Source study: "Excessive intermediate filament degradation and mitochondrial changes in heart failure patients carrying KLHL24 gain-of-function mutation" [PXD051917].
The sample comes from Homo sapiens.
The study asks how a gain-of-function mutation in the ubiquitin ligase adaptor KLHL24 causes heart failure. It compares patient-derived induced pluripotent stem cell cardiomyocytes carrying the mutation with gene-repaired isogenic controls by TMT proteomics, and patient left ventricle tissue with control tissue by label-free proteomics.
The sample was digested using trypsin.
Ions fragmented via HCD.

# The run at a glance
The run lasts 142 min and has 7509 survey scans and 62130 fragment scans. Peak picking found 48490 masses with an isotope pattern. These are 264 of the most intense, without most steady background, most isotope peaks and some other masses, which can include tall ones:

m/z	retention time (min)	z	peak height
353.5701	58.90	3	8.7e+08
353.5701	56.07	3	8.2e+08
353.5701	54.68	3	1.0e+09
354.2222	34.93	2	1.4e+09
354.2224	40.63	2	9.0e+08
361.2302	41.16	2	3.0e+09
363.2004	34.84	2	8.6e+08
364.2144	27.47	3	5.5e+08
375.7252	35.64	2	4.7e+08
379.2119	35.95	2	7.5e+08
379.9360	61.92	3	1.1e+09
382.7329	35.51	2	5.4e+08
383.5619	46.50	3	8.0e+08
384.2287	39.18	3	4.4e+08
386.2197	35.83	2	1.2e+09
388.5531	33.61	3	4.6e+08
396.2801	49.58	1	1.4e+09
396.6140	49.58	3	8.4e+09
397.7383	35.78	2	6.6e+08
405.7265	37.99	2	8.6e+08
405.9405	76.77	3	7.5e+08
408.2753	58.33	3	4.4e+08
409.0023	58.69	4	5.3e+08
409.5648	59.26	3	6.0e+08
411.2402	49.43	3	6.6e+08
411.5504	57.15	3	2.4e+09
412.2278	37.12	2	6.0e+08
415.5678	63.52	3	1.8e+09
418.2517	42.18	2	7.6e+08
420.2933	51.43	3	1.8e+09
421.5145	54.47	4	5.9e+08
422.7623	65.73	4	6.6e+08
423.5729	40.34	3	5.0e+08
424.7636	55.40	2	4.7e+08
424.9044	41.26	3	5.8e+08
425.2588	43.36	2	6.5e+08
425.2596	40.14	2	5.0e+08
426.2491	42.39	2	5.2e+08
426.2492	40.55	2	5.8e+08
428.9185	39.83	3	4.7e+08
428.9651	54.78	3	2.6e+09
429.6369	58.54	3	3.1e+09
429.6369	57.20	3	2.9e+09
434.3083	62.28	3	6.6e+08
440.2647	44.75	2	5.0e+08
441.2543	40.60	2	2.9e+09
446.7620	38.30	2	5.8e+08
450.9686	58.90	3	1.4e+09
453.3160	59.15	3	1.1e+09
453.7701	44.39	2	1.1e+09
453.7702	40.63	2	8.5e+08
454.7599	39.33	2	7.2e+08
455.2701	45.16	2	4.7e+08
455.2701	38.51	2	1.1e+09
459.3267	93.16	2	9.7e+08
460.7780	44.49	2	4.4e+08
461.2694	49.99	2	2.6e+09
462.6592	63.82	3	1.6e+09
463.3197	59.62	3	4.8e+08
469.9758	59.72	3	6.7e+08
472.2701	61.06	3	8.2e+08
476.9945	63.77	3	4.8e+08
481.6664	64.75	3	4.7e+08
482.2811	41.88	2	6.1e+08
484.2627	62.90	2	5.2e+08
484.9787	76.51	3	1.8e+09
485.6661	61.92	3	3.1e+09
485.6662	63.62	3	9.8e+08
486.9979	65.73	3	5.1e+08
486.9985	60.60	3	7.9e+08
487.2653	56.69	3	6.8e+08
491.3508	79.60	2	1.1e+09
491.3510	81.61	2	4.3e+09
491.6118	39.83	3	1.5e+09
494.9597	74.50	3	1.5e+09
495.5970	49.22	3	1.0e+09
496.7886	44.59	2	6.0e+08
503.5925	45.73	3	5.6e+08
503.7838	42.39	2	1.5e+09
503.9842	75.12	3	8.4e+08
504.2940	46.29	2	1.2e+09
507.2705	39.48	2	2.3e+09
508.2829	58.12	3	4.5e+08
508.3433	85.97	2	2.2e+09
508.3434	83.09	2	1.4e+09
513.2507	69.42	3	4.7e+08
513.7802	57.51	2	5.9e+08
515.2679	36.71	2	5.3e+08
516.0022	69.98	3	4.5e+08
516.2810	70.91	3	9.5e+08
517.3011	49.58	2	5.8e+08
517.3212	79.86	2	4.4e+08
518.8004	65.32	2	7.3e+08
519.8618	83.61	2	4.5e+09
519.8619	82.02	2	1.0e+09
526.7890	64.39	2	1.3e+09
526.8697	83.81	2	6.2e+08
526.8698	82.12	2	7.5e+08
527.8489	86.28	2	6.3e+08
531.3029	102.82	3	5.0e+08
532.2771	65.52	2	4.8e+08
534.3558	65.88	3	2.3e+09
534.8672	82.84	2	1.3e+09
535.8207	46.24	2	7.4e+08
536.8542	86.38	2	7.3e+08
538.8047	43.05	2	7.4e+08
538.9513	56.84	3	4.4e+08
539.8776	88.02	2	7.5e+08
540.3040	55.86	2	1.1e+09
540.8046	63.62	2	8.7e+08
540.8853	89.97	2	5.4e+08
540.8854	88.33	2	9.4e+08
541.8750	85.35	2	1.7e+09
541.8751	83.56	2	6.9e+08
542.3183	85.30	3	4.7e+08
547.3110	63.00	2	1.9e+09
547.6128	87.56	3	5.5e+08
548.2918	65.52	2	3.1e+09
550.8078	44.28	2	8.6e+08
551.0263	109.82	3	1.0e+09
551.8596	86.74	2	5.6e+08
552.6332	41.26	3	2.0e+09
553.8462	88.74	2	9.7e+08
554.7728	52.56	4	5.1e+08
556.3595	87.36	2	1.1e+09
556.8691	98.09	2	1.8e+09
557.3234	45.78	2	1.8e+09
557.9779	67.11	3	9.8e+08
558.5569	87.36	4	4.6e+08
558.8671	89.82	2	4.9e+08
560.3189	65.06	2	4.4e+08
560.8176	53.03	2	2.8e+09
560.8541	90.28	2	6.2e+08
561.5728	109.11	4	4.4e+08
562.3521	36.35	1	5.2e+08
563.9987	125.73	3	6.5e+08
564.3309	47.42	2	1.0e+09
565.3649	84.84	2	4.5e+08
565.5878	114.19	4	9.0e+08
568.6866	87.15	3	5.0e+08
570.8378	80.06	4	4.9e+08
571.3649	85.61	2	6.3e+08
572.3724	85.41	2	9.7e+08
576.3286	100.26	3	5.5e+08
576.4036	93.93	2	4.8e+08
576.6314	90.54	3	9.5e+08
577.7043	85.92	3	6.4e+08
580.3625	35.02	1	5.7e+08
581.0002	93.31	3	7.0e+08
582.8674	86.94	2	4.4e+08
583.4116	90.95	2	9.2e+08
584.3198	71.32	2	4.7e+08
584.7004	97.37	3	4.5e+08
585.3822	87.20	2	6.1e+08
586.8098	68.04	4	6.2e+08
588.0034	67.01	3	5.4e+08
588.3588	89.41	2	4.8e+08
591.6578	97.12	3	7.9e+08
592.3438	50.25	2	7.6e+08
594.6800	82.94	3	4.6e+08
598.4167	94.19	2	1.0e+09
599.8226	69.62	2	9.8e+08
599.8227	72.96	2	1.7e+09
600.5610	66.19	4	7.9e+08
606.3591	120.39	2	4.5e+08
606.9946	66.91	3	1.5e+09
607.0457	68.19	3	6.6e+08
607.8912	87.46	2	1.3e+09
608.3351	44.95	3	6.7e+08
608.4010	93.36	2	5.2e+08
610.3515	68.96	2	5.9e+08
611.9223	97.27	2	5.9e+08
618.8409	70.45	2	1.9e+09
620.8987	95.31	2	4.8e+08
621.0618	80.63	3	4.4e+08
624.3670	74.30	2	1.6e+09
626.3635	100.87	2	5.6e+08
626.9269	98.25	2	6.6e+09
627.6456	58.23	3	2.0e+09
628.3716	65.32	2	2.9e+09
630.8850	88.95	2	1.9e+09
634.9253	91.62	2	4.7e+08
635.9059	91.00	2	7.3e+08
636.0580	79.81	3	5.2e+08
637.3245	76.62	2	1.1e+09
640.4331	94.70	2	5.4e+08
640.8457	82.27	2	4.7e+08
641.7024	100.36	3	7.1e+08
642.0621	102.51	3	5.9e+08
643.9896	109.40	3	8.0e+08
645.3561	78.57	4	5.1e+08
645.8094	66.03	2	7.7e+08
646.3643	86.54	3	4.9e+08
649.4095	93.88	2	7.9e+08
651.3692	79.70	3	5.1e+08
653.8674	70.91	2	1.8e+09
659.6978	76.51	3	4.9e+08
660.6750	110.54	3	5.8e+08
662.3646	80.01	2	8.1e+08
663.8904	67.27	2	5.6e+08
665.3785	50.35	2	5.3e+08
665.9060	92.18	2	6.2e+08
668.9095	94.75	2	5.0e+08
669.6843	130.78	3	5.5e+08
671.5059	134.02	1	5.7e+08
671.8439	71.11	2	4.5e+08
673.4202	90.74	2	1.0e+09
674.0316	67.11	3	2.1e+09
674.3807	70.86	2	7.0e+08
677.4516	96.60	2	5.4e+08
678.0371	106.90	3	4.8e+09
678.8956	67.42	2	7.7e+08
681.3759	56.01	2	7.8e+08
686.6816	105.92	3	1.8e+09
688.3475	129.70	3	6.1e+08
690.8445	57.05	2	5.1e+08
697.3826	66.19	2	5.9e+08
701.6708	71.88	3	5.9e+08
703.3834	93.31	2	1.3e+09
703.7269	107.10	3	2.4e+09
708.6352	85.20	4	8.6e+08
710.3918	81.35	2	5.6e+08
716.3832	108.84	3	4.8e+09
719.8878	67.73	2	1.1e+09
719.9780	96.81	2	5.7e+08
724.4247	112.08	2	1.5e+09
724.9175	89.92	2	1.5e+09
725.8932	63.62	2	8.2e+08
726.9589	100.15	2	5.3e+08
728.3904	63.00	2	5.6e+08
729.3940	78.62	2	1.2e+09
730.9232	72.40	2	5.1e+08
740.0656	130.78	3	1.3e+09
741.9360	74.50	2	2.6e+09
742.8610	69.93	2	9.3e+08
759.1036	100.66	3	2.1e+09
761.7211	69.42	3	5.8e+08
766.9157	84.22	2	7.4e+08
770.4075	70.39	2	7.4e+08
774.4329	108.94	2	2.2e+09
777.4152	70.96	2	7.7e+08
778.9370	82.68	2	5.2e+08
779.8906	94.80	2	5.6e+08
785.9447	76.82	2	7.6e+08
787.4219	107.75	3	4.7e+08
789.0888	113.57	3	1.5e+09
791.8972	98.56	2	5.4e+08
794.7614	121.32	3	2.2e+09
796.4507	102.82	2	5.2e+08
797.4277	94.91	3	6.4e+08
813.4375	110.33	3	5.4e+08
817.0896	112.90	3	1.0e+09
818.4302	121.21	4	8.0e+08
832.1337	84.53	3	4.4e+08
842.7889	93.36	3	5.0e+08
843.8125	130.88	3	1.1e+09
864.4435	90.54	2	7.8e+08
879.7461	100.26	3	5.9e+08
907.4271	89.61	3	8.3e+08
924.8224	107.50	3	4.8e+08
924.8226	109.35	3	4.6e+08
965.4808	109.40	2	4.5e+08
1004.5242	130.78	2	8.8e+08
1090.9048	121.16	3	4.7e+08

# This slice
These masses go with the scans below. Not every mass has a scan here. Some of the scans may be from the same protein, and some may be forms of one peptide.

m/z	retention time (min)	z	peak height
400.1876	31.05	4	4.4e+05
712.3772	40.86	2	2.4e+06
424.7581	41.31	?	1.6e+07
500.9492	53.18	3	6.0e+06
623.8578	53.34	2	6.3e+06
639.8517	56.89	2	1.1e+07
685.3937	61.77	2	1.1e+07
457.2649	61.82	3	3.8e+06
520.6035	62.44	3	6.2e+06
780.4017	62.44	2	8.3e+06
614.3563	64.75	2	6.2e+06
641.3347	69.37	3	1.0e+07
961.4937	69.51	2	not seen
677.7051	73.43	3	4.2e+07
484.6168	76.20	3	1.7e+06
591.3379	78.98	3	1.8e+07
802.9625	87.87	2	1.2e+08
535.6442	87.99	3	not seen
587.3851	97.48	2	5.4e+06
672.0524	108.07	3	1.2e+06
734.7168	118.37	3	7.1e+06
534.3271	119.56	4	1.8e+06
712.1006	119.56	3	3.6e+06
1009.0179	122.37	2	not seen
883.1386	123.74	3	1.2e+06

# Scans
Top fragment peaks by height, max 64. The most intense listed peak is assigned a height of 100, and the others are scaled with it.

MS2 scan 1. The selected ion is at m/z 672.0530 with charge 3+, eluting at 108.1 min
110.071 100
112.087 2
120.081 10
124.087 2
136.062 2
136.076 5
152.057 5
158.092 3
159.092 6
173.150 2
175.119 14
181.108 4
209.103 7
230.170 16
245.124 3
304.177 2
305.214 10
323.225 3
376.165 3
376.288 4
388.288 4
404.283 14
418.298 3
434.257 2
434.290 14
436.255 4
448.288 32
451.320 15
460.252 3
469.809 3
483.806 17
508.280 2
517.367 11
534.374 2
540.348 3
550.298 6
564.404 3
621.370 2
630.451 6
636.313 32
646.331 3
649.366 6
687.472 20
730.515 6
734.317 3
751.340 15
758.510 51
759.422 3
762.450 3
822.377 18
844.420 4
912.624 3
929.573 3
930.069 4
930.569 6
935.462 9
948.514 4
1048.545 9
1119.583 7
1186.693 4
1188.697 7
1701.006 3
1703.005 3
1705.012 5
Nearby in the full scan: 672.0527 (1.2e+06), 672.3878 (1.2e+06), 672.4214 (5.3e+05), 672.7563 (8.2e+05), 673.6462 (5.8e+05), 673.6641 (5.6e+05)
What each peak is:
| m/z | ion |
|---|---|
| 175.12 | y1 |
| 636.31 | y6 |
| 751.34 | y7 |
| 822.38 | y8 |
| 935.46 | y9 |
| 1048.55 | y10 |
| 1119.58 | y11 |
| 404.28 | b1 |
| 517.37 | b2 |
| 630.45 | b3 |
| 687.47 | b4 |
| 758.51 | b5 |
| 448.29 | b6++ |
| 483.81 | b7++ |
| 540.35 | b8++ |
| 158.09 | y1-NH3 |
| 245.12 | y2-NH3 |
| 376.17 | y3-NH3 |
| 734.32 | y7-NH3 |
| 376.29 | a1 |
| 730.52 | a5 |
| 181.11 | int(AH-CO) |
| 209.10 | int(AH) |
| 110.07 | Imm-H |
| 112.09 | Imm-R-NH3 |
| 305.21 | intact tag |
Interpretation: [+304.2071]-VLLGAHALLAN[+0.9840]GSVMSR
ID confidence: 99%
Lower-ranked matches: none
Protein: Translation initiation factor eIF2B subunit delta (EIF2B4, Q9UI10)

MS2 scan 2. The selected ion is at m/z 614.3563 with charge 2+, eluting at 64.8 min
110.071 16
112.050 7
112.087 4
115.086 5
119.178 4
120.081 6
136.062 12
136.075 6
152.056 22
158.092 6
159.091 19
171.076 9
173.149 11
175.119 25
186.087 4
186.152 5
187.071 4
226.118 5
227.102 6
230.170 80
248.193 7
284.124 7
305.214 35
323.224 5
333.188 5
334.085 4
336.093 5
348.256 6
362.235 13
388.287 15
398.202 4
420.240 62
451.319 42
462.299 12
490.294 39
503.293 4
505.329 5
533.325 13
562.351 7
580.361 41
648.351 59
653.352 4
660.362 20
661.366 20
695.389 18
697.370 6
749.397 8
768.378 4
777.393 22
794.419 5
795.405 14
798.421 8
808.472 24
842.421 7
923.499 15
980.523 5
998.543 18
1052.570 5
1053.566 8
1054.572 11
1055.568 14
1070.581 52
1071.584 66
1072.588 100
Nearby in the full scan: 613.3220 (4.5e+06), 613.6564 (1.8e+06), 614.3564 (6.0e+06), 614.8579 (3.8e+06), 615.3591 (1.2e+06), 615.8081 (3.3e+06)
What each peak is: no assignments
Interpretation: no confident match

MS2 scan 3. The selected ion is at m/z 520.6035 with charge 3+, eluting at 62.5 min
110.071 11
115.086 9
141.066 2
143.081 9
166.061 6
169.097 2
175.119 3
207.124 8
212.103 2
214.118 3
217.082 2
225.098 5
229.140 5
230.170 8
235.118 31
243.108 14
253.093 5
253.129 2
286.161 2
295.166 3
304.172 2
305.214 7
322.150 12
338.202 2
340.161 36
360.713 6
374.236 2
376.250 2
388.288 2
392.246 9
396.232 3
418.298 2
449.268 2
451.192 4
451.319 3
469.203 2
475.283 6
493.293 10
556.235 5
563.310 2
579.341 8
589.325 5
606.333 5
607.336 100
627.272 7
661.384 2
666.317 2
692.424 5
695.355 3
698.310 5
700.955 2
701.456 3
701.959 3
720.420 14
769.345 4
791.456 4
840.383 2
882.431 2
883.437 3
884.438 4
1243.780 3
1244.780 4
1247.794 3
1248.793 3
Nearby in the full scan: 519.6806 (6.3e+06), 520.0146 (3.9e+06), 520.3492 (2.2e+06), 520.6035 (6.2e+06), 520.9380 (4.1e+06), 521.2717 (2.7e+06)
What each peak is:
| m/z | ion |
|---|---|
| 243.11 | y2 |
| 340.16 | y3 |
| 469.20 | y4 |
| 556.24 | y5 |
| 627.27 | y6 |
| 698.31 | y7 |
| 769.35 | y8 |
| 840.38 | y9 |
| 392.25 | b1 |
| 493.29 | b2 |
| 607.34 | b3 |
| 720.42 | b4 |
| 791.46 | b5 |
| 225.10 | y2-H2O |
| 322.15 | y3-H2O |
| 451.19 | y4-H2O |
| 475.28 | b2-H2O |
| 589.33 | b3-H2O |
| 579.34 | a3 |
| 692.42 | a4 |
| 115.09 | int(AA-CO) |
| 143.08 | int(AA) |
| 207.12 | int(PH-CO) |
| 214.12 | int(AAA) |
| 217.08 | int(SE) |
| 235.12 | int(PH) |
| 110.07 | Imm-H |
| 305.21 | intact tag |
Interpretation: [+304.2071]-STNIAAAASEPHS
ID confidence: 99%
Lower-ranked matches: none
Protein: 5'-deoxynucleotidase HDDC2 (HDDC2, Q7Z4H3)

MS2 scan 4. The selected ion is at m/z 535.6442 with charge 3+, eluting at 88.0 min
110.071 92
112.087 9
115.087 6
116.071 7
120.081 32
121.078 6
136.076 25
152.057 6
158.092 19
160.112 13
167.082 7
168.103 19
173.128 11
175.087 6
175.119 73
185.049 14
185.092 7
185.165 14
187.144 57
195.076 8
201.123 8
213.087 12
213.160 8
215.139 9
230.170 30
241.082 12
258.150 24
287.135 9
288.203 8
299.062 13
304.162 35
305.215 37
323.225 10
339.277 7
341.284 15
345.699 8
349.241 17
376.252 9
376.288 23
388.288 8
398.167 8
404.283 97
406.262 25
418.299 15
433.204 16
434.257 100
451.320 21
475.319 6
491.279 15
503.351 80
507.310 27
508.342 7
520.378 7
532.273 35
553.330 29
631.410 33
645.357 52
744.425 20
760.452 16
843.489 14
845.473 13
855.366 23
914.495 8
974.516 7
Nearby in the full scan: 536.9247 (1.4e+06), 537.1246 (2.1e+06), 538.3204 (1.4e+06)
What each peak is:
| m/z | ion |
|---|---|
| 175.12 | y1 |
| 304.16 | y2 |
| 433.20 | y3 |
| 532.27 | y4 |
| 645.36 | y5 |
| 744.43 | y6 |
| 845.47 | y7 |
| 974.52 | y8 |
| 404.28 | b1 |
| 503.35 | b2 |
| 631.41 | b3 |
| 760.45 | b4 |
| 158.09 | y1-NH3 |
| 287.14 | y2-NH3 |
| 843.49 | b5-H2O |
| 376.29 | a1 |
| 112.09 | Imm-R-NH3 |
| 305.22 | intact tag |
Interpretation: [+304.2071]-VVQETVLVEER
ID confidence: 99%
Lower-ranked matches: none
Protein: Band 4.1-like protein 3 (EPB41L3, Q9Y2J2)

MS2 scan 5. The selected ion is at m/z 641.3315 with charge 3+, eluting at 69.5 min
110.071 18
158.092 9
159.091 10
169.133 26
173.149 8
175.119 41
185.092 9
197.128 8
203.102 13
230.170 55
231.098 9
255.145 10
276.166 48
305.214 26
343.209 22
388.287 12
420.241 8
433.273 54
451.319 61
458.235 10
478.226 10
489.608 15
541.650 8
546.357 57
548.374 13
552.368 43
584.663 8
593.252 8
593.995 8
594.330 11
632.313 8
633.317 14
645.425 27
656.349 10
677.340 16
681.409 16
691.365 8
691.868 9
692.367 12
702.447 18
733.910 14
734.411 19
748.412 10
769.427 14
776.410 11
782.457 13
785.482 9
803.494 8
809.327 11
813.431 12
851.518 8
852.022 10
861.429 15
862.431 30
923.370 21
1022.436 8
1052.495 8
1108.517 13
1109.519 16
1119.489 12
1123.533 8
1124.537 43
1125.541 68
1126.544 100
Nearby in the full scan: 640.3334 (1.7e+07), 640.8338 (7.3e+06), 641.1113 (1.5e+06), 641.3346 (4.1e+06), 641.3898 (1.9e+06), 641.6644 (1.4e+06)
What each peak is:
| m/z | ion |
|---|---|
| 175.12 | y1 |
| 276.17 | y2 |
| 478.23 | y4 |
| 593.25 | y5 |
| 809.33 | y7 |
| 923.37 | y8 |
| 1022.44 | y9 |
| 1119.49 | y10 |
| 433.27 | b1 |
| 546.36 | b2 |
| 645.43 | b3 |
| 702.45 | b4 |
| 803.49 | b5 |
| 158.09 | y1-NH3 |
| 785.48 | b5-H2O |
| 305.21 | intact tag |
Interpretation: [+304.2071]-QIVGTPVNSEDSDTR
ID confidence: 99%
Lower-ranked matches: none
Protein: Deoxynucleotidyltransferase terminal-interacting protein 2 (DNTTIP2, Q5QJE6)

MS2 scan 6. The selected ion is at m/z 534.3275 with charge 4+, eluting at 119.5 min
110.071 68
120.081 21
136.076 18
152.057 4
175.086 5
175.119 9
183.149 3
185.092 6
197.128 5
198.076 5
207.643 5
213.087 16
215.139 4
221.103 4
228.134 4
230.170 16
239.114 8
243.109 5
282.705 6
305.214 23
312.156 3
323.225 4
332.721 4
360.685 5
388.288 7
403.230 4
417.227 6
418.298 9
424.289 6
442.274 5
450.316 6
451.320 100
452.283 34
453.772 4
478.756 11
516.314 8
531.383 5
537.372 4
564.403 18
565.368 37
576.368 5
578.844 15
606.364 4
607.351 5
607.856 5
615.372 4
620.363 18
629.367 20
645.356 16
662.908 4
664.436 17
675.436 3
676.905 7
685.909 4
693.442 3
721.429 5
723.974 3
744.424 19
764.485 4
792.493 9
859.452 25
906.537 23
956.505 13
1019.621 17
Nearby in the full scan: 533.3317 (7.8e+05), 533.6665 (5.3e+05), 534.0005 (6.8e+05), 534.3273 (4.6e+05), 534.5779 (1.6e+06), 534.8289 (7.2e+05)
What each peak is:
| m/z | ion |
|---|---|
| 451.32 | y1 |
| 564.40 | y2 |
| 282.71 | y2++ |
| 693.44 | y3 |
| 764.49 | y4 |
| 452.28 | b1 |
| 565.37 | b2 |
| 664.44 | b3 |
| 792.49 | b4 |
| 906.54 | b5 |
| 1019.62 | b6 |
| 578.84 | b7++ |
| 629.37 | b8++ |
| 685.91 | b9++ |
| 721.43 | b10++ |
| 675.44 | y3-H2O |
| 606.36 | y8-NH3++ |
| 620.36 | b8-H2O++ |
| 676.91 | b9-H2O++ |
| 424.29 | a1 |
| 537.37 | a2 |
| 197.13 | int(TL-H2O) |
| 215.14 | int(TL) |
| 221.10 | int(HT-H2O) |
| 228.13 | int(VQ) |
| 239.11 | int(HT) |
| 243.11 | int(QN) |
| 110.07 | Imm-H |
| 120.08 | Imm-F |
| 305.21 | intact tag |
Interpretation: [+304.2071]-FLVQNIHTLAELK[+304.2071]
ID confidence: 99%
Lower-ranked matches: none
Protein: Ribosome biogenesis protein BRX1 homolog (BRIX1, Q8TDN6)

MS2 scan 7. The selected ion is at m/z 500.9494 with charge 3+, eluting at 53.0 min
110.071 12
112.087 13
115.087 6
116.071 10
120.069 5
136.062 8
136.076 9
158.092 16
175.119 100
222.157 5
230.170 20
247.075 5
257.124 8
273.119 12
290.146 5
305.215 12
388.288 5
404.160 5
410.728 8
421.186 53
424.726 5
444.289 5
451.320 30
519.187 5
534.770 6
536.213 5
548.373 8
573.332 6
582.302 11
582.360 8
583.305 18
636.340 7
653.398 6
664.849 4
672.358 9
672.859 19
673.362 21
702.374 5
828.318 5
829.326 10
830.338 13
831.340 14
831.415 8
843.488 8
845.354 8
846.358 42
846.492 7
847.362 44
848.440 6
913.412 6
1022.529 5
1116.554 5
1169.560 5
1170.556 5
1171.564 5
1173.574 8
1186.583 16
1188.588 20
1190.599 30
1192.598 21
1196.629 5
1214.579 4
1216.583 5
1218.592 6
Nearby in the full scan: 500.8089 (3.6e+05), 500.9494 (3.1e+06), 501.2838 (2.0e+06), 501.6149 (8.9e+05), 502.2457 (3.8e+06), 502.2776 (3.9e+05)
What each peak is:
| m/z | ion |
|---|---|
| 451.32 | y1 |
| 582.36 | y2 |
| 653.40 | y3 |
| 848.44 | b4 |
| 424.73 | b4++ |
| 573.33 | b2-NH3 |
| 702.37 | b3-NH3 |
| 831.42 | b4-NH3 |
| 112.09 | Imm-R-NH3 |
| 305.22 | intact tag |
Interpretation: [+304.2071]-REEEAMK[+304.2071]
ID confidence: 90%
Lower-ranked matches: none
Protein: 5'-deoxynucleotidase HDDC2 (HDDC2, Q7Z4H3)

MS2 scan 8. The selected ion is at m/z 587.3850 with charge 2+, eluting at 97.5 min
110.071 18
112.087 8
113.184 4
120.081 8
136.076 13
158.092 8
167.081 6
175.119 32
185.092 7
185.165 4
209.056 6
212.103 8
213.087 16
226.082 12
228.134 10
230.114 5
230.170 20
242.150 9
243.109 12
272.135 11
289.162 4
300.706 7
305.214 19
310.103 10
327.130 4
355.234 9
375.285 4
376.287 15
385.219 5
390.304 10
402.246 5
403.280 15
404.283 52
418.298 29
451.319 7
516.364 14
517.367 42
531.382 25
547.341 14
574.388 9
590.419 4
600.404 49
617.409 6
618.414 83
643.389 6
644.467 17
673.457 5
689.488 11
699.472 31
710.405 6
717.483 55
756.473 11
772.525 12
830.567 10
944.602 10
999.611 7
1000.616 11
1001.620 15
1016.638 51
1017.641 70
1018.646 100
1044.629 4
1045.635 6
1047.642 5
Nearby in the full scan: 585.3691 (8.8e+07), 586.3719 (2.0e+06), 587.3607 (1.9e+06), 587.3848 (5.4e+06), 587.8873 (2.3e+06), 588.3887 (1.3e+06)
What each peak is:
| m/z | ion |
|---|---|
| 175.12 | y1 |
| 289.16 | y2 |
| 402.25 | y3 |
| 643.39 | y5 |
| 756.47 | y6 |
| 418.30 | b1 |
| 531.38 | b2 |
| 644.47 | b3 |
| 772.53 | b4 |
| 158.09 | y1-NH3 |
| 272.14 | y2-NH3 |
| 385.22 | y3-NH3 |
| 390.30 | a1 |
| 112.09 | Imm-R-NH3 |
| 305.21 | intact tag |
Interpretation: [+304.2071]-IILQLNR
ID confidence: 98%
Lower-ranked matches: none
Protein: Caspase recruitment domain-containing protein 19 (CARD19, Q96LW7)

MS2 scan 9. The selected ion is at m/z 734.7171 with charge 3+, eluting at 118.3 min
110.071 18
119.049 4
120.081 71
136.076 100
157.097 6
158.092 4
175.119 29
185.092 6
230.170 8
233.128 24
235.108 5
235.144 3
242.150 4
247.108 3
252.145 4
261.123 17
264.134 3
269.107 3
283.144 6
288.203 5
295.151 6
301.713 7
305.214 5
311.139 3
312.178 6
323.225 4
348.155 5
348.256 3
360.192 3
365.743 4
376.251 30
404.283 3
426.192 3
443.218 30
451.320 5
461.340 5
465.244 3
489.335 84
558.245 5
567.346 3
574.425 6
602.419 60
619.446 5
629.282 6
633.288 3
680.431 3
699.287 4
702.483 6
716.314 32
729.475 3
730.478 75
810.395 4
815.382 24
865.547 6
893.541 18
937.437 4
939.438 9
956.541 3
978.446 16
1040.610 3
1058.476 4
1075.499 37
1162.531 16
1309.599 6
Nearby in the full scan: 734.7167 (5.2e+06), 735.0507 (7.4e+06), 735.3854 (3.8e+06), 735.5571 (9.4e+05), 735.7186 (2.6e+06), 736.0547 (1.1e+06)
What each peak is:
| m/z | ion |
|---|---|
| 175.12 | y1 |
| 312.18 | y2 |
| 443.22 | y3 |
| 558.25 | y4 |
| 629.28 | y5 |
| 716.31 | y6 |
| 815.38 | y7 |
| 978.45 | y8 |
| 1075.50 | y9 |
| 1162.53 | y10 |
| 1309.60 | y11 |
| 376.25 | b1 |
| 489.34 | b2 |
| 602.42 | b3 |
| 730.48 | b4 |
| 893.54 | b5 |
| 1040.61 | b6 |
| 158.09 | y1-NH3 |
| 295.15 | y2-NH3 |
| 426.19 | y3-NH3 |
| 699.29 | y6-NH3 |
| 1058.48 | y9-NH3 |
| 348.26 | a1 |
| 461.34 | a2 |
| 574.43 | a3 |
| 702.48 | a4 |
| 865.55 | a5 |
| 157.10 | int(SP-CO) |
| 185.09 | int(SP) |
| 233.13 | int(PY-CO) |
| 235.11 | int(FS) |
| 242.15 | int(IQ) |
| 261.12 | int(PY) |
| 269.11 | int(MH) |
| 283.14 | int(YF-CO) |
| 311.14 | int(YF) |
| 348.16 | int(SPY) |
| 360.19 | int(PYV) |
| 633.29 | int(PYVSAD) |
| 110.07 | Imm-H |
| 120.08 | Imm-F |
| 136.08 | Imm-Y |
| 305.21 | intact tag |
Interpretation: [+304.2071]-ALIQYFSPYVSADMHR
ID confidence: 99%
Lower-ranked matches: none
Protein: COP9 signalosome complex subunit 1 (GPS1, Q13098)

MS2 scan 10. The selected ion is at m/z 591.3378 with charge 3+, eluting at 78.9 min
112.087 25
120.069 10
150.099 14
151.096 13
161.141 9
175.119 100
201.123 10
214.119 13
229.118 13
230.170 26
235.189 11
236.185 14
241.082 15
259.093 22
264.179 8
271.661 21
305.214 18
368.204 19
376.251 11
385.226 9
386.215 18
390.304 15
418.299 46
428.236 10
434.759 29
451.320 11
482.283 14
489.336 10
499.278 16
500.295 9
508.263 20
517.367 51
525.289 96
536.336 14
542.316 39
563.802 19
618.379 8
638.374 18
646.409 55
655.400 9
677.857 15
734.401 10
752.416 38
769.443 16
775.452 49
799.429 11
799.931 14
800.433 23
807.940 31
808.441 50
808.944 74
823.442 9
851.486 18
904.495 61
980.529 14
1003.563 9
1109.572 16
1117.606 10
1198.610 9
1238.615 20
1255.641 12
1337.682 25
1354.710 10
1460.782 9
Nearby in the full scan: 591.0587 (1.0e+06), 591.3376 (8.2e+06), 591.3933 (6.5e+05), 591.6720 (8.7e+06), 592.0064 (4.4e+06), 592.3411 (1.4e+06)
What each peak is:
| m/z | ion |
|---|---|
| 175.12 | y1 |
| 542.32 | y4 |
| 271.66 | y4++ |
| 655.40 | y5 |
| 769.44 | y6 |
| 385.23 | y6++ |
| 434.76 | y7++ |
| 499.28 | y8++ |
| 563.80 | y9++ |
| 1255.64 | y10 |
| 1354.71 | y11 |
| 677.86 | y11++ |
| 418.30 | b1 |
| 517.37 | b2 |
| 646.41 | b3 |
| 775.45 | b4 |
| 904.50 | b5 |
| 1003.56 | b6 |
| 1117.61 | b7 |
| 428.24 | y3-NH3 |
| 525.29 | y4-NH3 |
| 638.37 | y5-NH3 |
| 752.42 | y6-NH3 |
| 851.49 | y7-NH3 |
| 980.53 | y8-NH3 |
| 1109.57 | y9-NH3 |
| 1238.62 | y10-NH3 |
| 1337.68 | y11-NH3 |
| 390.30 | a1 |
| 201.12 | int(VE-CO) |
| 214.12 | int(VN) |
| 229.12 | int(VE) |
| 241.08 | int(EE-H2O) |
| 259.09 | int(EE) |
| 368.20 | int(PNR) |
| 112.09 | Imm-R-NH3 |
| 305.21 | intact tag |
Interpretation: [+304.2071]-LVEEEVNIPNRR
ID confidence: 99%
Lower-ranked matches: none
Protein: Methionine adenosyltransferase 2 subunit beta (MAT2B, Q9NZL9)

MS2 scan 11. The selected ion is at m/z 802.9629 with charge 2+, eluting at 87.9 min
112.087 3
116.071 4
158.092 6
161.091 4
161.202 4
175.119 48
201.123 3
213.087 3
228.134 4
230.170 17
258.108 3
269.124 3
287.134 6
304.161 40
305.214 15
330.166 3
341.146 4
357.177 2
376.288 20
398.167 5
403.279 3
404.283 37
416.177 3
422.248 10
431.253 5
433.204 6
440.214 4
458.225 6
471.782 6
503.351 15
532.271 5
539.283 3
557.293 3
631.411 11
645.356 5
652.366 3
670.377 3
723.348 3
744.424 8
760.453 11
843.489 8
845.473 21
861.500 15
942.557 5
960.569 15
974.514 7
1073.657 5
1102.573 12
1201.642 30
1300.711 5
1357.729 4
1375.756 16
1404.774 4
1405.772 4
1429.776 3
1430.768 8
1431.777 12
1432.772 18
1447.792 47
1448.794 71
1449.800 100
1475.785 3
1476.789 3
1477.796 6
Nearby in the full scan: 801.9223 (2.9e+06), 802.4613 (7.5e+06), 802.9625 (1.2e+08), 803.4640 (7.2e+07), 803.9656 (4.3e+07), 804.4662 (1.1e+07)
Same neutral mass as scan 4, at another charge and at about the same time. Recurring here: that scan's y1, y2, y3, y4, y5, y6, y7 and y8.
What each peak is:
| m/z | ion |
|---|---|
| 175.12 | y1 |
| 304.16 | y2 |
| 433.20 | y3 |
| 532.27 | y4 |
| 645.36 | y5 |
| 744.42 | y6 |
| 845.47 | y7 |
| 974.51 | y8 |
| 1102.57 | y9 |
| 1201.64 | y10 |
| 404.28 | b1 |
| 503.35 | b2 |
| 631.41 | b3 |
| 760.45 | b4 |
| 861.50 | b5 |
| 960.57 | b6 |
| 1073.66 | b7 |
| 158.09 | y1-NH3 |
| 287.13 | y2-NH3 |
| 416.18 | y3-NH3 |
| 843.49 | b5-H2O |
| 942.56 | b6-H2O |
| 376.29 | a1 |
| 201.12 | int(TV) |
| 228.13 | int(VQ) |
| 258.11 | int(QE) |
| 330.17 | int(ETV) |
| 357.18 | int(VQE) |
| 458.23 | int(VQET) |
| 112.09 | Imm-R-NH3 |
| 305.21 | intact tag |
Interpretation: [+304.2071]-VVQETVLVEER
ID confidence: 99%
Lower-ranked matches: none
Protein: Band 4.1-like protein 3 (EPB41L3, Q9Y2J2)

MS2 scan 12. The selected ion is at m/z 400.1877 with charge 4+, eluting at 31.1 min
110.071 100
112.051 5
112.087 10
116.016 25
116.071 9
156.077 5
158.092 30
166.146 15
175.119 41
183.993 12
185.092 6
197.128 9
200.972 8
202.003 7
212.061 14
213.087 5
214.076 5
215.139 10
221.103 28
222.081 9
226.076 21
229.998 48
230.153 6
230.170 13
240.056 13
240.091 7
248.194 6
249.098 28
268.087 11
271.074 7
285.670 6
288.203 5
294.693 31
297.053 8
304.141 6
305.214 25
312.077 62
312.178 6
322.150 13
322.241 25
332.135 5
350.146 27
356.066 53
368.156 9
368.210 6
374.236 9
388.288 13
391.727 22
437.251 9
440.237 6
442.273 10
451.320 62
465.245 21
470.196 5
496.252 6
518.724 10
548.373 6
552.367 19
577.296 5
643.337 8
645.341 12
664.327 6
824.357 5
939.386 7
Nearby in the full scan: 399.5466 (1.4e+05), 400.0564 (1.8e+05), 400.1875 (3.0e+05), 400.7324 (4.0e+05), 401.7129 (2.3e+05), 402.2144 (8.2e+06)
What each peak is:
| m/z | ion |
|---|---|
| 175.12 | y1 |
| 312.18 | y2 |
| 440.24 | y3 |
| 577.30 | y4 |
| 664.33 | y5 |
| 824.36 | y6 |
| 939.39 | y7 |
| 470.20 | y7++ |
| 518.72 | y8++ |
| 465.25 | b1 |
| 158.09 | y1-NH3 |
| 437.25 | a1 |
| 110.07 | Imm-H |
| 112.09 | Imm-R-NH3 |
| 305.21 | intact tag |
Interpretation: [+304.2071]-C[+57.0215]PPDC[+57.0215]SHQHR
ID confidence: 99%
Lower-ranked matches: none
Protein: Protein-serine O-palmitoleoyltransferase porcupine (PORCN, Q9H237)

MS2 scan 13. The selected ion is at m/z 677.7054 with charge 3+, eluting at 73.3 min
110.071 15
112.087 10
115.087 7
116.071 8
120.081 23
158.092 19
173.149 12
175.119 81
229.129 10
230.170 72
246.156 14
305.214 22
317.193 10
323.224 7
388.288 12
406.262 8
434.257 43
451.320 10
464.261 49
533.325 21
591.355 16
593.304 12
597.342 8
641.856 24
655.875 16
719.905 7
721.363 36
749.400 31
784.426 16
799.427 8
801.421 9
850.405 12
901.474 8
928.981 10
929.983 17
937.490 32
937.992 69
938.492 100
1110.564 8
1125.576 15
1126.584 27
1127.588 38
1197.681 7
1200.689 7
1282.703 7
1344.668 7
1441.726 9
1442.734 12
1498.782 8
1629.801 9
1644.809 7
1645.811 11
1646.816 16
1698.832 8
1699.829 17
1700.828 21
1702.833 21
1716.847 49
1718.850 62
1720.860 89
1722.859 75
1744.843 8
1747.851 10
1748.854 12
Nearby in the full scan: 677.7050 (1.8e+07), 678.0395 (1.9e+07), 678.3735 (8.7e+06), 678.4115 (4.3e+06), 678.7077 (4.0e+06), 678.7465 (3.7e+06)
What each peak is:
| m/z | ion |
|---|---|
| 175.12 | y1 |
| 246.16 | y2 |
| 317.19 | y3 |
| 464.26 | y4 |
| 593.30 | y5 |
| 721.36 | y6 |
| 850.41 | y7 |
| 1282.70 | y8 |
| 641.86 | y8++ |
| 1498.78 | y10 |
| 799.43 | y11++ |
| 434.26 | b1 |
| 533.33 | b2 |
| 749.40 | b4 |
| 591.36 | b5++ |
| 655.88 | b6++ |
| 719.91 | b7++ |
| 784.43 | b8++ |
| 158.09 | y1-NH3 |
| 229.13 | y2-NH3 |
| 406.26 | a1 |
| 112.09 | Imm-R-NH3 |
| 120.08 | Imm-F |
| 305.21 | intact tag |
Interpretation: [+304.2071]-EVTDK[+304.2071]EQEFAAR
ID confidence: 99%
Lower-ranked matches: none
Protein: Band 4.1-like protein 3 (EPB41L3, Q9Y2J2)

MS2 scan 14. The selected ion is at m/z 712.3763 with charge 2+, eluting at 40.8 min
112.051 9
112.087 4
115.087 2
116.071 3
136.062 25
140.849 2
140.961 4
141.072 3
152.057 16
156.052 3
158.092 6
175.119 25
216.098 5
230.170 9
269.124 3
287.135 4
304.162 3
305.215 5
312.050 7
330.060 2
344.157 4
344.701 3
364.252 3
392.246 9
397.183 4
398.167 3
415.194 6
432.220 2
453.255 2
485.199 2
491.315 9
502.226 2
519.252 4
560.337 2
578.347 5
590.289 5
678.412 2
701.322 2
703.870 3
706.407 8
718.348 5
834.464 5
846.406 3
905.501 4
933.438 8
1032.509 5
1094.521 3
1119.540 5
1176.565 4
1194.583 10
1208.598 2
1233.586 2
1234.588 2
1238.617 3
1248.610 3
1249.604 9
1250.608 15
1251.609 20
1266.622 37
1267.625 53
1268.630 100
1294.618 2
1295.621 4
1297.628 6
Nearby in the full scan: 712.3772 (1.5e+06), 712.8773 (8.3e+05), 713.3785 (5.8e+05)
What each peak is:
| m/z | ion |
|---|---|
| 175.12 | y1 |
| 304.16 | y2 |
| 432.22 | y3 |
| 519.25 | y4 |
| 590.29 | y5 |
| 718.35 | y6 |
| 846.41 | y7 |
| 933.44 | y8 |
| 1032.51 | y9 |
| 392.25 | b1 |
| 491.32 | b2 |
| 578.35 | b3 |
| 706.41 | b4 |
| 834.46 | b5 |
| 905.50 | b6 |
| 158.09 | y1-NH3 |
| 287.14 | y2-NH3 |
| 415.19 | y3-NH3 |
| 502.23 | y4-NH3 |
| 701.32 | y6-NH3 |
| 560.34 | b3-H2O |
| 364.25 | a1 |
| 678.41 | a4 |
| 703.87 | p-NH3++ |
| 344.16 | int(SQQ) |
| 112.09 | Imm-R-NH3 |
| 305.22 | intact tag |
Interpretation: [+304.2071]-SVSQQASQER
ID confidence: 99%
Lower-ranked matches: none
Protein: Phosphatidylinositide phosphatase SAC2 (INPP5F, Q9Y2H2)

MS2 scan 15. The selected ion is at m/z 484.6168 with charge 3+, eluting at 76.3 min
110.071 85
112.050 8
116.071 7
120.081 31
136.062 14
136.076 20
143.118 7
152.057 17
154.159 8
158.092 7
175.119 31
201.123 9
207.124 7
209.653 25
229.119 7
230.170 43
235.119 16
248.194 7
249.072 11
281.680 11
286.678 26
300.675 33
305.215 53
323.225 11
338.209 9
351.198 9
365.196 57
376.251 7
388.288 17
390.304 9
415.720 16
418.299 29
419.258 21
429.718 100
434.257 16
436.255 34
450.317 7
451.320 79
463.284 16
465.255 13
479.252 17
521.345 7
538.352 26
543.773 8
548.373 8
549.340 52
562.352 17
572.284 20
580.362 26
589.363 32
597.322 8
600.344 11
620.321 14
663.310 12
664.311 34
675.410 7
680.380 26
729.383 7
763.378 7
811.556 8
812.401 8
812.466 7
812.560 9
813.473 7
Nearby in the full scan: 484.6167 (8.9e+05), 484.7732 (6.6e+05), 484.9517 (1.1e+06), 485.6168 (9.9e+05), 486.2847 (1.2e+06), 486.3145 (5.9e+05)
What each peak is:
| m/z | ion |
|---|---|
| 451.32 | y1 |
| 538.35 | y2 |
| 675.41 | y3 |
| 338.21 | y3++ |
| 436.26 | b1 |
| 549.34 | b2 |
| 680.38 | b3 |
| 521.35 | a2 |
| 110.07 | Imm-H |
| 305.22 | intact tag |
Interpretation: [+304.2071]-MLMPHSK[+304.2071]
ID confidence: 95%
Lower-ranked matches: none
Protein: Ribosome biogenesis protein BRX1 homolog (BRIX1, Q8TDN6)

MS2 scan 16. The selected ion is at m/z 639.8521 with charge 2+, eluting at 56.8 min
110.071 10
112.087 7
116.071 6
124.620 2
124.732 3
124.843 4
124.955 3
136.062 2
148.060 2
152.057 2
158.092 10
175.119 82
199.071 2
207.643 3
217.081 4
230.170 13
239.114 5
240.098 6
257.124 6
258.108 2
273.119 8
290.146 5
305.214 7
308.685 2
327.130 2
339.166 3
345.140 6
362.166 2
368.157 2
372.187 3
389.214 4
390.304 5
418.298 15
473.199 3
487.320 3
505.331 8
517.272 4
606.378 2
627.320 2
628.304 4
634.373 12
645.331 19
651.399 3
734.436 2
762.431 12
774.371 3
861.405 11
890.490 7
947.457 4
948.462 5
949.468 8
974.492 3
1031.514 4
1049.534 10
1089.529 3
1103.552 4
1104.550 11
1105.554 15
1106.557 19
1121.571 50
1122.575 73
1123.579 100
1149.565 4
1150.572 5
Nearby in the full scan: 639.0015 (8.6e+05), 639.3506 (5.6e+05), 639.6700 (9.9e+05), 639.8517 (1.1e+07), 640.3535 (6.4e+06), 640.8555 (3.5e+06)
What each peak is:
| m/z | ion |
|---|---|
| 175.12 | y1 |
| 290.15 | y2 |
| 389.21 | y3 |
| 517.27 | y4 |
| 645.33 | y5 |
| 774.37 | y6 |
| 861.41 | y7 |
| 418.30 | b1 |
| 505.33 | b2 |
| 634.37 | b3 |
| 762.43 | b4 |
| 890.49 | b5 |
| 158.09 | y1-NH3 |
| 273.12 | y2-NH3 |
| 372.19 | y3-NH3 |
| 627.32 | y5-H2O |
| 628.30 | y5-NH3 |
| 487.32 | b2-H2O |
| 390.30 | a1 |
| 606.38 | a3 |
| 734.44 | a4 |
| 327.13 | int(SEQ-H2O) |
| 345.14 | int(SEQ) |
| 473.20 | int(SEQQ) |
| 112.09 | Imm-R-NH3 |
| 305.21 | intact tag |
Interpretation: [+304.2071]-LSEQQVDR
ID confidence: 99%
Lower-ranked matches: none
Protein: Caspase recruitment domain-containing protein 19 (CARD19, Q96LW7)

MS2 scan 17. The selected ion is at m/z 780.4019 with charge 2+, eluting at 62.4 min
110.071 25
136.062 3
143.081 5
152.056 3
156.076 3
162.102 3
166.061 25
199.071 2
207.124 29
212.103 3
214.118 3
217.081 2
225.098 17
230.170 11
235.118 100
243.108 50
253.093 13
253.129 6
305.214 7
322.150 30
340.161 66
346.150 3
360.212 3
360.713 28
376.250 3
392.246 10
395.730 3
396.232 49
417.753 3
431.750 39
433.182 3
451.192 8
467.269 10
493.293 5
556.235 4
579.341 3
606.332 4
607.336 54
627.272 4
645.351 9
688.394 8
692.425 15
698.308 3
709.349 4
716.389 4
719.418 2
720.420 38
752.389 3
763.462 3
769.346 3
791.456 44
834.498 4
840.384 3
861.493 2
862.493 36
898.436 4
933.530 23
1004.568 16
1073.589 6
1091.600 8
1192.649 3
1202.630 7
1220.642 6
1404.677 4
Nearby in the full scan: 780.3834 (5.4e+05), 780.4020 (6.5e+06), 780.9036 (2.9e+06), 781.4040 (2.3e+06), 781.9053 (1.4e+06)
The same neutral mass as scan 3, in a different charge state and at about the same time. Recurring here: that scan's b5, y2, y3, y5, y6, y7, y8 and y9.
What each peak is:
| m/z | ion |
|---|---|
| 243.11 | y2 |
| 340.16 | y3 |
| 556.24 | y5 |
| 627.27 | y6 |
| 698.31 | y7 |
| 769.35 | y8 |
| 840.38 | y9 |
| 392.25 | b1 |
| 493.29 | b2 |
| 607.34 | b3 |
| 720.42 | b4 |
| 791.46 | b5 |
| 862.49 | b6 |
| 933.53 | b7 |
| 1004.57 | b8 |
| 1091.60 | b9 |
| 1220.64 | b10 |
| 225.10 | y2-H2O |
| 322.15 | y3-H2O |
| 451.19 | y4-H2O |
| 1073.59 | b9-H2O |
| 1202.63 | b10-H2O |
| 579.34 | a3 |
| 692.43 | a4 |
| 763.46 | a5 |
| 834.50 | a6 |
| 1192.65 | a10 |
| 143.08 | int(AA) |
| 199.07 | int(SE-H2O) |
| 207.12 | int(PH-CO) |
| 214.12 | int(AAA) |
| 217.08 | int(SE) |
| 235.12 | int(PH) |
| 110.07 | Imm-H |
| 305.21 | intact tag |
Interpretation: [+304.2071]-STNIAAAASEPHS
ID confidence: 99%
Lower-ranked matches: none
Protein: 5'-deoxynucleotidase HDDC2 (HDDC2, Q7Z4H3)

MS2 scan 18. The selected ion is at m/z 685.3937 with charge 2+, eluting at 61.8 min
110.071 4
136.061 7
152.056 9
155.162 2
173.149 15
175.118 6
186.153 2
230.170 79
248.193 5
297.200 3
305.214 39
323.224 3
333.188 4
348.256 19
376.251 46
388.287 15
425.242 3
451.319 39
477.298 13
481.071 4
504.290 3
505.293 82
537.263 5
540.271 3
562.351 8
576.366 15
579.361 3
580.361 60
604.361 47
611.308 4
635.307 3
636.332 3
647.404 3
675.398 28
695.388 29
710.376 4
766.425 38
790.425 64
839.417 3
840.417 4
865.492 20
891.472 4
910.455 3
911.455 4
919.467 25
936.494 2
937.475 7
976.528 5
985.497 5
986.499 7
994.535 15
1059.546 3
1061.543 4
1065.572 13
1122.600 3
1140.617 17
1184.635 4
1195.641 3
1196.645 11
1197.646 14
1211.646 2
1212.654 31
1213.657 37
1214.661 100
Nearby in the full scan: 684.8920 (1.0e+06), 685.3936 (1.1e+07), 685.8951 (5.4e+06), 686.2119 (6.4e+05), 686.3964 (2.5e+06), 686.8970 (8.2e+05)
What each peak is:
| m/z | ion |
|---|---|
| 451.32 | y1 |
| 580.36 | y2 |
| 695.39 | y3 |
| 766.43 | y4 |
| 865.49 | y5 |
| 994.54 | y6 |
| 376.25 | b1 |
| 505.29 | b2 |
| 604.36 | b3 |
| 675.40 | b4 |
| 790.43 | b5 |
| 919.47 | b6 |
| 562.35 | y2-H2O |
| 976.53 | y6-H2O |
| 348.26 | a1 |
| 477.30 | a2 |
| 576.37 | a3 |
| 647.40 | a4 |
| 891.47 | a6 |
| 305.21 | intact tag |
Interpretation: [+304.2071]-AEVADEK[+304.2071]
ID confidence: 99%
Lower-ranked matches: none
Protein: Protein kinase C alpha type (PRKCA, P17252) (or a close relative)

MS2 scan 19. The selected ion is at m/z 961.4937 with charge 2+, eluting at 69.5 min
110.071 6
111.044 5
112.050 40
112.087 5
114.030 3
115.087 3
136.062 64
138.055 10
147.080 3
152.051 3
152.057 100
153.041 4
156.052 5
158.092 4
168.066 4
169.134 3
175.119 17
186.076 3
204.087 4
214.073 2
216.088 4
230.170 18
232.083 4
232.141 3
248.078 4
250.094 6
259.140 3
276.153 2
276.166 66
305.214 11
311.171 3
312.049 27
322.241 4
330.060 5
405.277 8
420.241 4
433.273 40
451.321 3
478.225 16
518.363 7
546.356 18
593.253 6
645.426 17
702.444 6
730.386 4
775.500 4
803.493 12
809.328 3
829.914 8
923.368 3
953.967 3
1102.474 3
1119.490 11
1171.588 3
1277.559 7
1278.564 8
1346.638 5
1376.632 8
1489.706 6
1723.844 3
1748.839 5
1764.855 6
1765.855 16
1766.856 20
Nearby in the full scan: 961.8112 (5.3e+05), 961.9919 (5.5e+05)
The same neutral mass as scan 5, in a different charge state and at about the same time. Shared peaks include that scan's b5, y1, y2, y4, y5, y7, y8 and y10.
What each peak is:
| m/z | ion |
|---|---|
| 175.12 | y1 |
| 276.17 | y2 |
| 478.23 | y4 |
| 593.25 | y5 |
| 809.33 | y7 |
| 923.37 | y8 |
| 1119.49 | y10 |
| 1277.56 | y12 |
| 1376.63 | y13 |
| 1489.71 | y14 |
| 433.27 | b1 |
| 546.36 | b2 |
| 645.43 | b3 |
| 702.44 | b4 |
| 803.49 | b5 |
| 158.09 | y1-NH3 |
| 259.14 | y2-NH3 |
| 405.28 | a1 |
| 518.36 | a2 |
| 775.50 | a5 |
| 311.17 | int(PVN) |
| 112.09 | Imm-R-NH3 |
| 305.21 | intact tag |
| 1278.56 | y12 M+1 |
Interpretation: [+304.2071]-QIVGTPVNSEDSDTR
ID confidence: 99%
Lower-ranked matches: none
Protein: Deoxynucleotidyltransferase terminal-interacting protein 2 (DNTTIP2, Q5QJE6)

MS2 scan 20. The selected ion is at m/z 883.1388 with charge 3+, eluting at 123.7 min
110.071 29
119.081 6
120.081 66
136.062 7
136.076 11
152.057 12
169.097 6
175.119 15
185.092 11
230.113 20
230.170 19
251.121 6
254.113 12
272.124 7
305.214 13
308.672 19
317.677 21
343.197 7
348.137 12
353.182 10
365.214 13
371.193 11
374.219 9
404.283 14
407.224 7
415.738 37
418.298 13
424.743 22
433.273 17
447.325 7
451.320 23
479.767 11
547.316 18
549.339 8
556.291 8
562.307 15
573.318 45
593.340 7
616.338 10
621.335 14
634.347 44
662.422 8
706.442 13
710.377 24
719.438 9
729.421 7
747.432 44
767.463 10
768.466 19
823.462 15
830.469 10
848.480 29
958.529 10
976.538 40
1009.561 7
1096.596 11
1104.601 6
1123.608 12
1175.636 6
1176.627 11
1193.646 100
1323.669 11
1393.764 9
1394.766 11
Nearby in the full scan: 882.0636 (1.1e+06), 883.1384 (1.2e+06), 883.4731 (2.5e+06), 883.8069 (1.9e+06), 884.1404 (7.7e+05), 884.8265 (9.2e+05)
What each peak is:
| m/z | ion |
|---|---|
| 175.12 | y1 |
| 573.32 | y5 |
| 710.38 | y6 |
| 823.46 | y7 |
| 1009.56 | y9 |
| 1096.60 | y10 |
| 1193.65 | y11 |
| 1393.76 | y13 |
| 433.27 | b1 |
| 547.32 | b2 |
| 634.35 | b3 |
| 747.43 | b4 |
| 848.48 | b5 |
| 976.54 | b6 |
| 1123.61 | b7 |
| 556.29 | y5-NH3 |
| 1175.64 | y11-H2O |
| 1176.63 | y11-NH3 |
| 616.34 | b3-H2O |
| 729.42 | b4-H2O |
| 830.47 | b5-H2O |
| 958.53 | b6-H2O |
| 1323.67 | b9-H2O |
| 719.44 | a4 |
| 169.10 | int(PA) |
| 185.09 | int(PS) |
| 230.11 | int(TQ) |
| 254.11 | int(PSS-H2O) |
| 272.12 | int(PSS) |
| 343.20 | int(LTQ) |
| 371.19 | int(PSSV) |
| 621.34 | int(PSSVIH) |
| 110.07 | Imm-H |
| 120.08 | Imm-F |
| 305.21 | intact tag |
| 1394.77 | y13 M+1 |
Interpretation: [+304.2071]-QNSLTQFMSIPSSVIHPAMVR
ID confidence: 99%
Lower-ranked matches: none
Protein: Translation initiation factor eIF2B subunit delta (EIF2B4, Q9UI10)

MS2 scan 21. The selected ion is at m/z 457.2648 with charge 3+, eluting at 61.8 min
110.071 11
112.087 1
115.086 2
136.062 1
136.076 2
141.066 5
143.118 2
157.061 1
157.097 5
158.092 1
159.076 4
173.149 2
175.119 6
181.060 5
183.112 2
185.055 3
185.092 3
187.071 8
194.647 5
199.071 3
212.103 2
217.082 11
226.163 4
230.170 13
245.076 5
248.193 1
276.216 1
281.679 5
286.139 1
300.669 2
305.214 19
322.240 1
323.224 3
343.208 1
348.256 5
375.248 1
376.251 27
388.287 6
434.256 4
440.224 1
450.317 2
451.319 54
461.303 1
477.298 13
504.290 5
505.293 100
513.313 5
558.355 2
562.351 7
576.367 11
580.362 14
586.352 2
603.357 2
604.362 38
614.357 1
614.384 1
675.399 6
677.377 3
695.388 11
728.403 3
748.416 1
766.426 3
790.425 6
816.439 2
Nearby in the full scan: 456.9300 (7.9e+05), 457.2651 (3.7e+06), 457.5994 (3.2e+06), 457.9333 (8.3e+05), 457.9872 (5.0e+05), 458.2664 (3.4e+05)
The same neutral mass as scan 18, at another charge and at about the same time. The peaks in common include that scan's b2, b3, b4, b5, y1, y2, y3 and y4.
What each peak is:
| m/z | ion |
|---|---|
| 451.32 | y1 |
| 226.16 | y1++ |
| 580.36 | y2 |
| 695.39 | y3 |
| 766.43 | y4 |
| 376.25 | b1 |
| 505.29 | b2 |
| 604.36 | b3 |
| 675.40 | b4 |
| 790.43 | b5 |
| 562.35 | y2-H2O |
| 281.68 | y2-H2O++ |
| 677.38 | y3-H2O |
| 748.42 | y4-H2O |
| 586.35 | b3-H2O |
| 348.26 | a1 |
| 477.30 | a2 |
| 576.37 | a3 |
| 159.08 | int(AD-CO) |
| 187.07 | int(AD) |
| 217.08 | int(DE-CO) |
| 245.08 | int(DE) |
| 286.14 | int(VAD) |
| 305.21 | intact tag |
Interpretation: [+304.2071]-AEVADEK[+304.2071]
ID confidence: 99%
Lower-ranked matches: none
Protein: Protein kinase C alpha type (PRKCA, P17252) (or a close relative)

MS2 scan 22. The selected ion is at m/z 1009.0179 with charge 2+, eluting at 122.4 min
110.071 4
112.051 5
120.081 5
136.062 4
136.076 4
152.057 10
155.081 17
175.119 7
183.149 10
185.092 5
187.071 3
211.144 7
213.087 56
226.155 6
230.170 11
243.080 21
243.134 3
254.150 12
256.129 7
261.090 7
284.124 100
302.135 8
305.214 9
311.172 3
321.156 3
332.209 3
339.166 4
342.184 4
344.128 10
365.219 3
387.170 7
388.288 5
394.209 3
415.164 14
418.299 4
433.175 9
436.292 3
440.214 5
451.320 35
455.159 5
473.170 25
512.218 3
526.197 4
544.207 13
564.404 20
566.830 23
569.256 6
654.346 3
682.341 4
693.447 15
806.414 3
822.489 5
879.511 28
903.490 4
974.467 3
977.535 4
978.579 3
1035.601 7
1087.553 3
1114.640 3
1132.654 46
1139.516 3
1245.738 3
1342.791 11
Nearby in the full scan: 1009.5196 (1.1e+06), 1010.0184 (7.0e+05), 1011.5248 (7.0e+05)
What each peak is:
| m/z | ion |
|---|---|
| 451.32 | y1 |
| 564.40 | y2 |
| 693.45 | y3 |
| 822.49 | y4 |
| 879.51 | y5 |
| 978.58 | y6 |
| 1035.60 | y7 |
| 1132.65 | y8 |
| 566.83 | y8++ |
| 1245.74 | y9 |
| 1342.79 | y10 |
| 261.09 | b2 |
| 473.17 | b4 |
| 544.21 | b5 |
| 1114.64 | y8-H2O |
| 243.08 | b2-H2O |
| 455.16 | b4-H2O |
| 526.20 | b5-H2O |
| 155.08 | int(PG) |
| 183.15 | int(PL-CO) |
| 185.09 | int(PD-CO) |
| 187.07 | int(DA) |
| 211.14 | int(PL) |
| 213.09 | int(PD) |
| 243.13 | int(EL) |
| 254.15 | int(PGV) |
| 284.12 | int(PDA) |
| 311.17 | int(PGVG) |
| 342.18 | int(MPL) |
| 344.13 | int(MPD) |
| 365.22 | int(PLPG) |
| 415.16 | int(MPDA) |
| 440.21 | int(PGVGE) |
| 512.22 | int(PDAMP) |
| 569.26 | int(PGVGEE) |
| 305.21 | intact tag |
Interpretation: [+42.0106]-SMPDAMPLPGVGEELK[+304.2071]
ID confidence: 99%
Lower-ranked matches: none
Protein: S-adenosylhomocysteine hydrolase-like protein 1 (AHCYL1, O43865)

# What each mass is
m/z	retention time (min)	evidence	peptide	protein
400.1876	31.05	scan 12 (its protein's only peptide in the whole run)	[+304.2071]-C[+57.0215]PPDC[+57.0215]SHQHR	PORCN (rests on one peptide)
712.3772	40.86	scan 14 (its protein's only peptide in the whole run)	[+304.2071]-SVSQQASQER	INPP5F (rests on one peptide)
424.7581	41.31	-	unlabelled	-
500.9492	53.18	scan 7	[+304.2071]-REEEAMK[+304.2071]	HDDC2
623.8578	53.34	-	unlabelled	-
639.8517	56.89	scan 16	[+304.2071]-LSEQQVDR	CARD19
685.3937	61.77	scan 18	[+304.2071]-AEVADEK[+304.2071]	PRKCA (or a close relative)
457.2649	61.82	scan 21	[+304.2071]-AEVADEK[+304.2071]	PRKCA (or a close relative)
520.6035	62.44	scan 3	[+304.2071]-STNIAAAASEPHS	HDDC2
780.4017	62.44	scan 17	[+304.2071]-STNIAAAASEPHS	HDDC2
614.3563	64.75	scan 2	unlabelled	-
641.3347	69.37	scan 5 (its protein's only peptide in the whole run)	[+304.2071]-QIVGTPVNSEDSDTR	DNTTIP2 (rests on one peptide)
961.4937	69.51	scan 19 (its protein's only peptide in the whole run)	[+304.2071]-QIVGTPVNSEDSDTR	DNTTIP2 (rests on one peptide)
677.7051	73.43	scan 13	[+304.2071]-EVTDK[+304.2071]EQEFAAR	EPB41L3
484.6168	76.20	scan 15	[+304.2071]-MLMPHSK[+304.2071]	BRIX1
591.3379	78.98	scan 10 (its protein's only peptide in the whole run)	[+304.2071]-LVEEEVNIPNRR	MAT2B (rests on one peptide)
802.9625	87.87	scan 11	[+304.2071]-VVQETVLVEER	EPB41L3
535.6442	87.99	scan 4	[+304.2071]-VVQETVLVEER	EPB41L3
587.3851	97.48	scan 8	[+304.2071]-IILQLNR	CARD19
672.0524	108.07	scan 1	[+304.2071]-VLLGAHALLAN[+0.9840]GSVMSR	EIF2B4
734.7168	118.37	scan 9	[+304.2071]-ALIQYFSPYVSADMHR	GPS1
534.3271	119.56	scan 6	[+304.2071]-FLVQNIHTLAELK[+304.2071]	BRIX1
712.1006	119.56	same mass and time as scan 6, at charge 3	[+304.2071]-FLVQNIHTLAELK[+304.2071]	BRIX1
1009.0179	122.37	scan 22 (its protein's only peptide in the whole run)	[+42.0106]-SMPDAMPLPGVGEELK[+304.2071]	AHCYL1 (rests on one peptide)
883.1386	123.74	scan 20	[+304.2071]-QNSLTQFMSIPSSVIHPAMVR	EIF2B4

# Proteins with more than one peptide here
- Scans 1 and 20: 2 peptides of Translation initiation factor eIF2B subunit delta (EIF2B4, Q9UI10). These scans cover residues 189-209 and 401-417 of its 523 residues.
- Scans 3, 7 and 17: 2 peptides of 5'-deoxynucleotidase HDDC2 (HDDC2, Q7Z4H3). These scans cover residues 101-107 and 192-204 of its 204 residues.
- Scans 4, 11 and 13: 2 peptides of Band 4.1-like protein 3 (EPB41L3, Q9Y2J2). These scans cover residues 61-72 and 851-861 of its 1087 residues.
- Scans 6 and 15: 2 peptides of Ribosome biogenesis protein BRX1 homolog (BRIX1, Q8TDN6). These scans cover residues 83-89 and 141-153 of its 353 residues.
- Scans 8 and 16: 2 peptides of Caspase recruitment domain-containing protein 19 (CARD19, Q96LW7). These scans cover residues 23-37 of its 228 residues.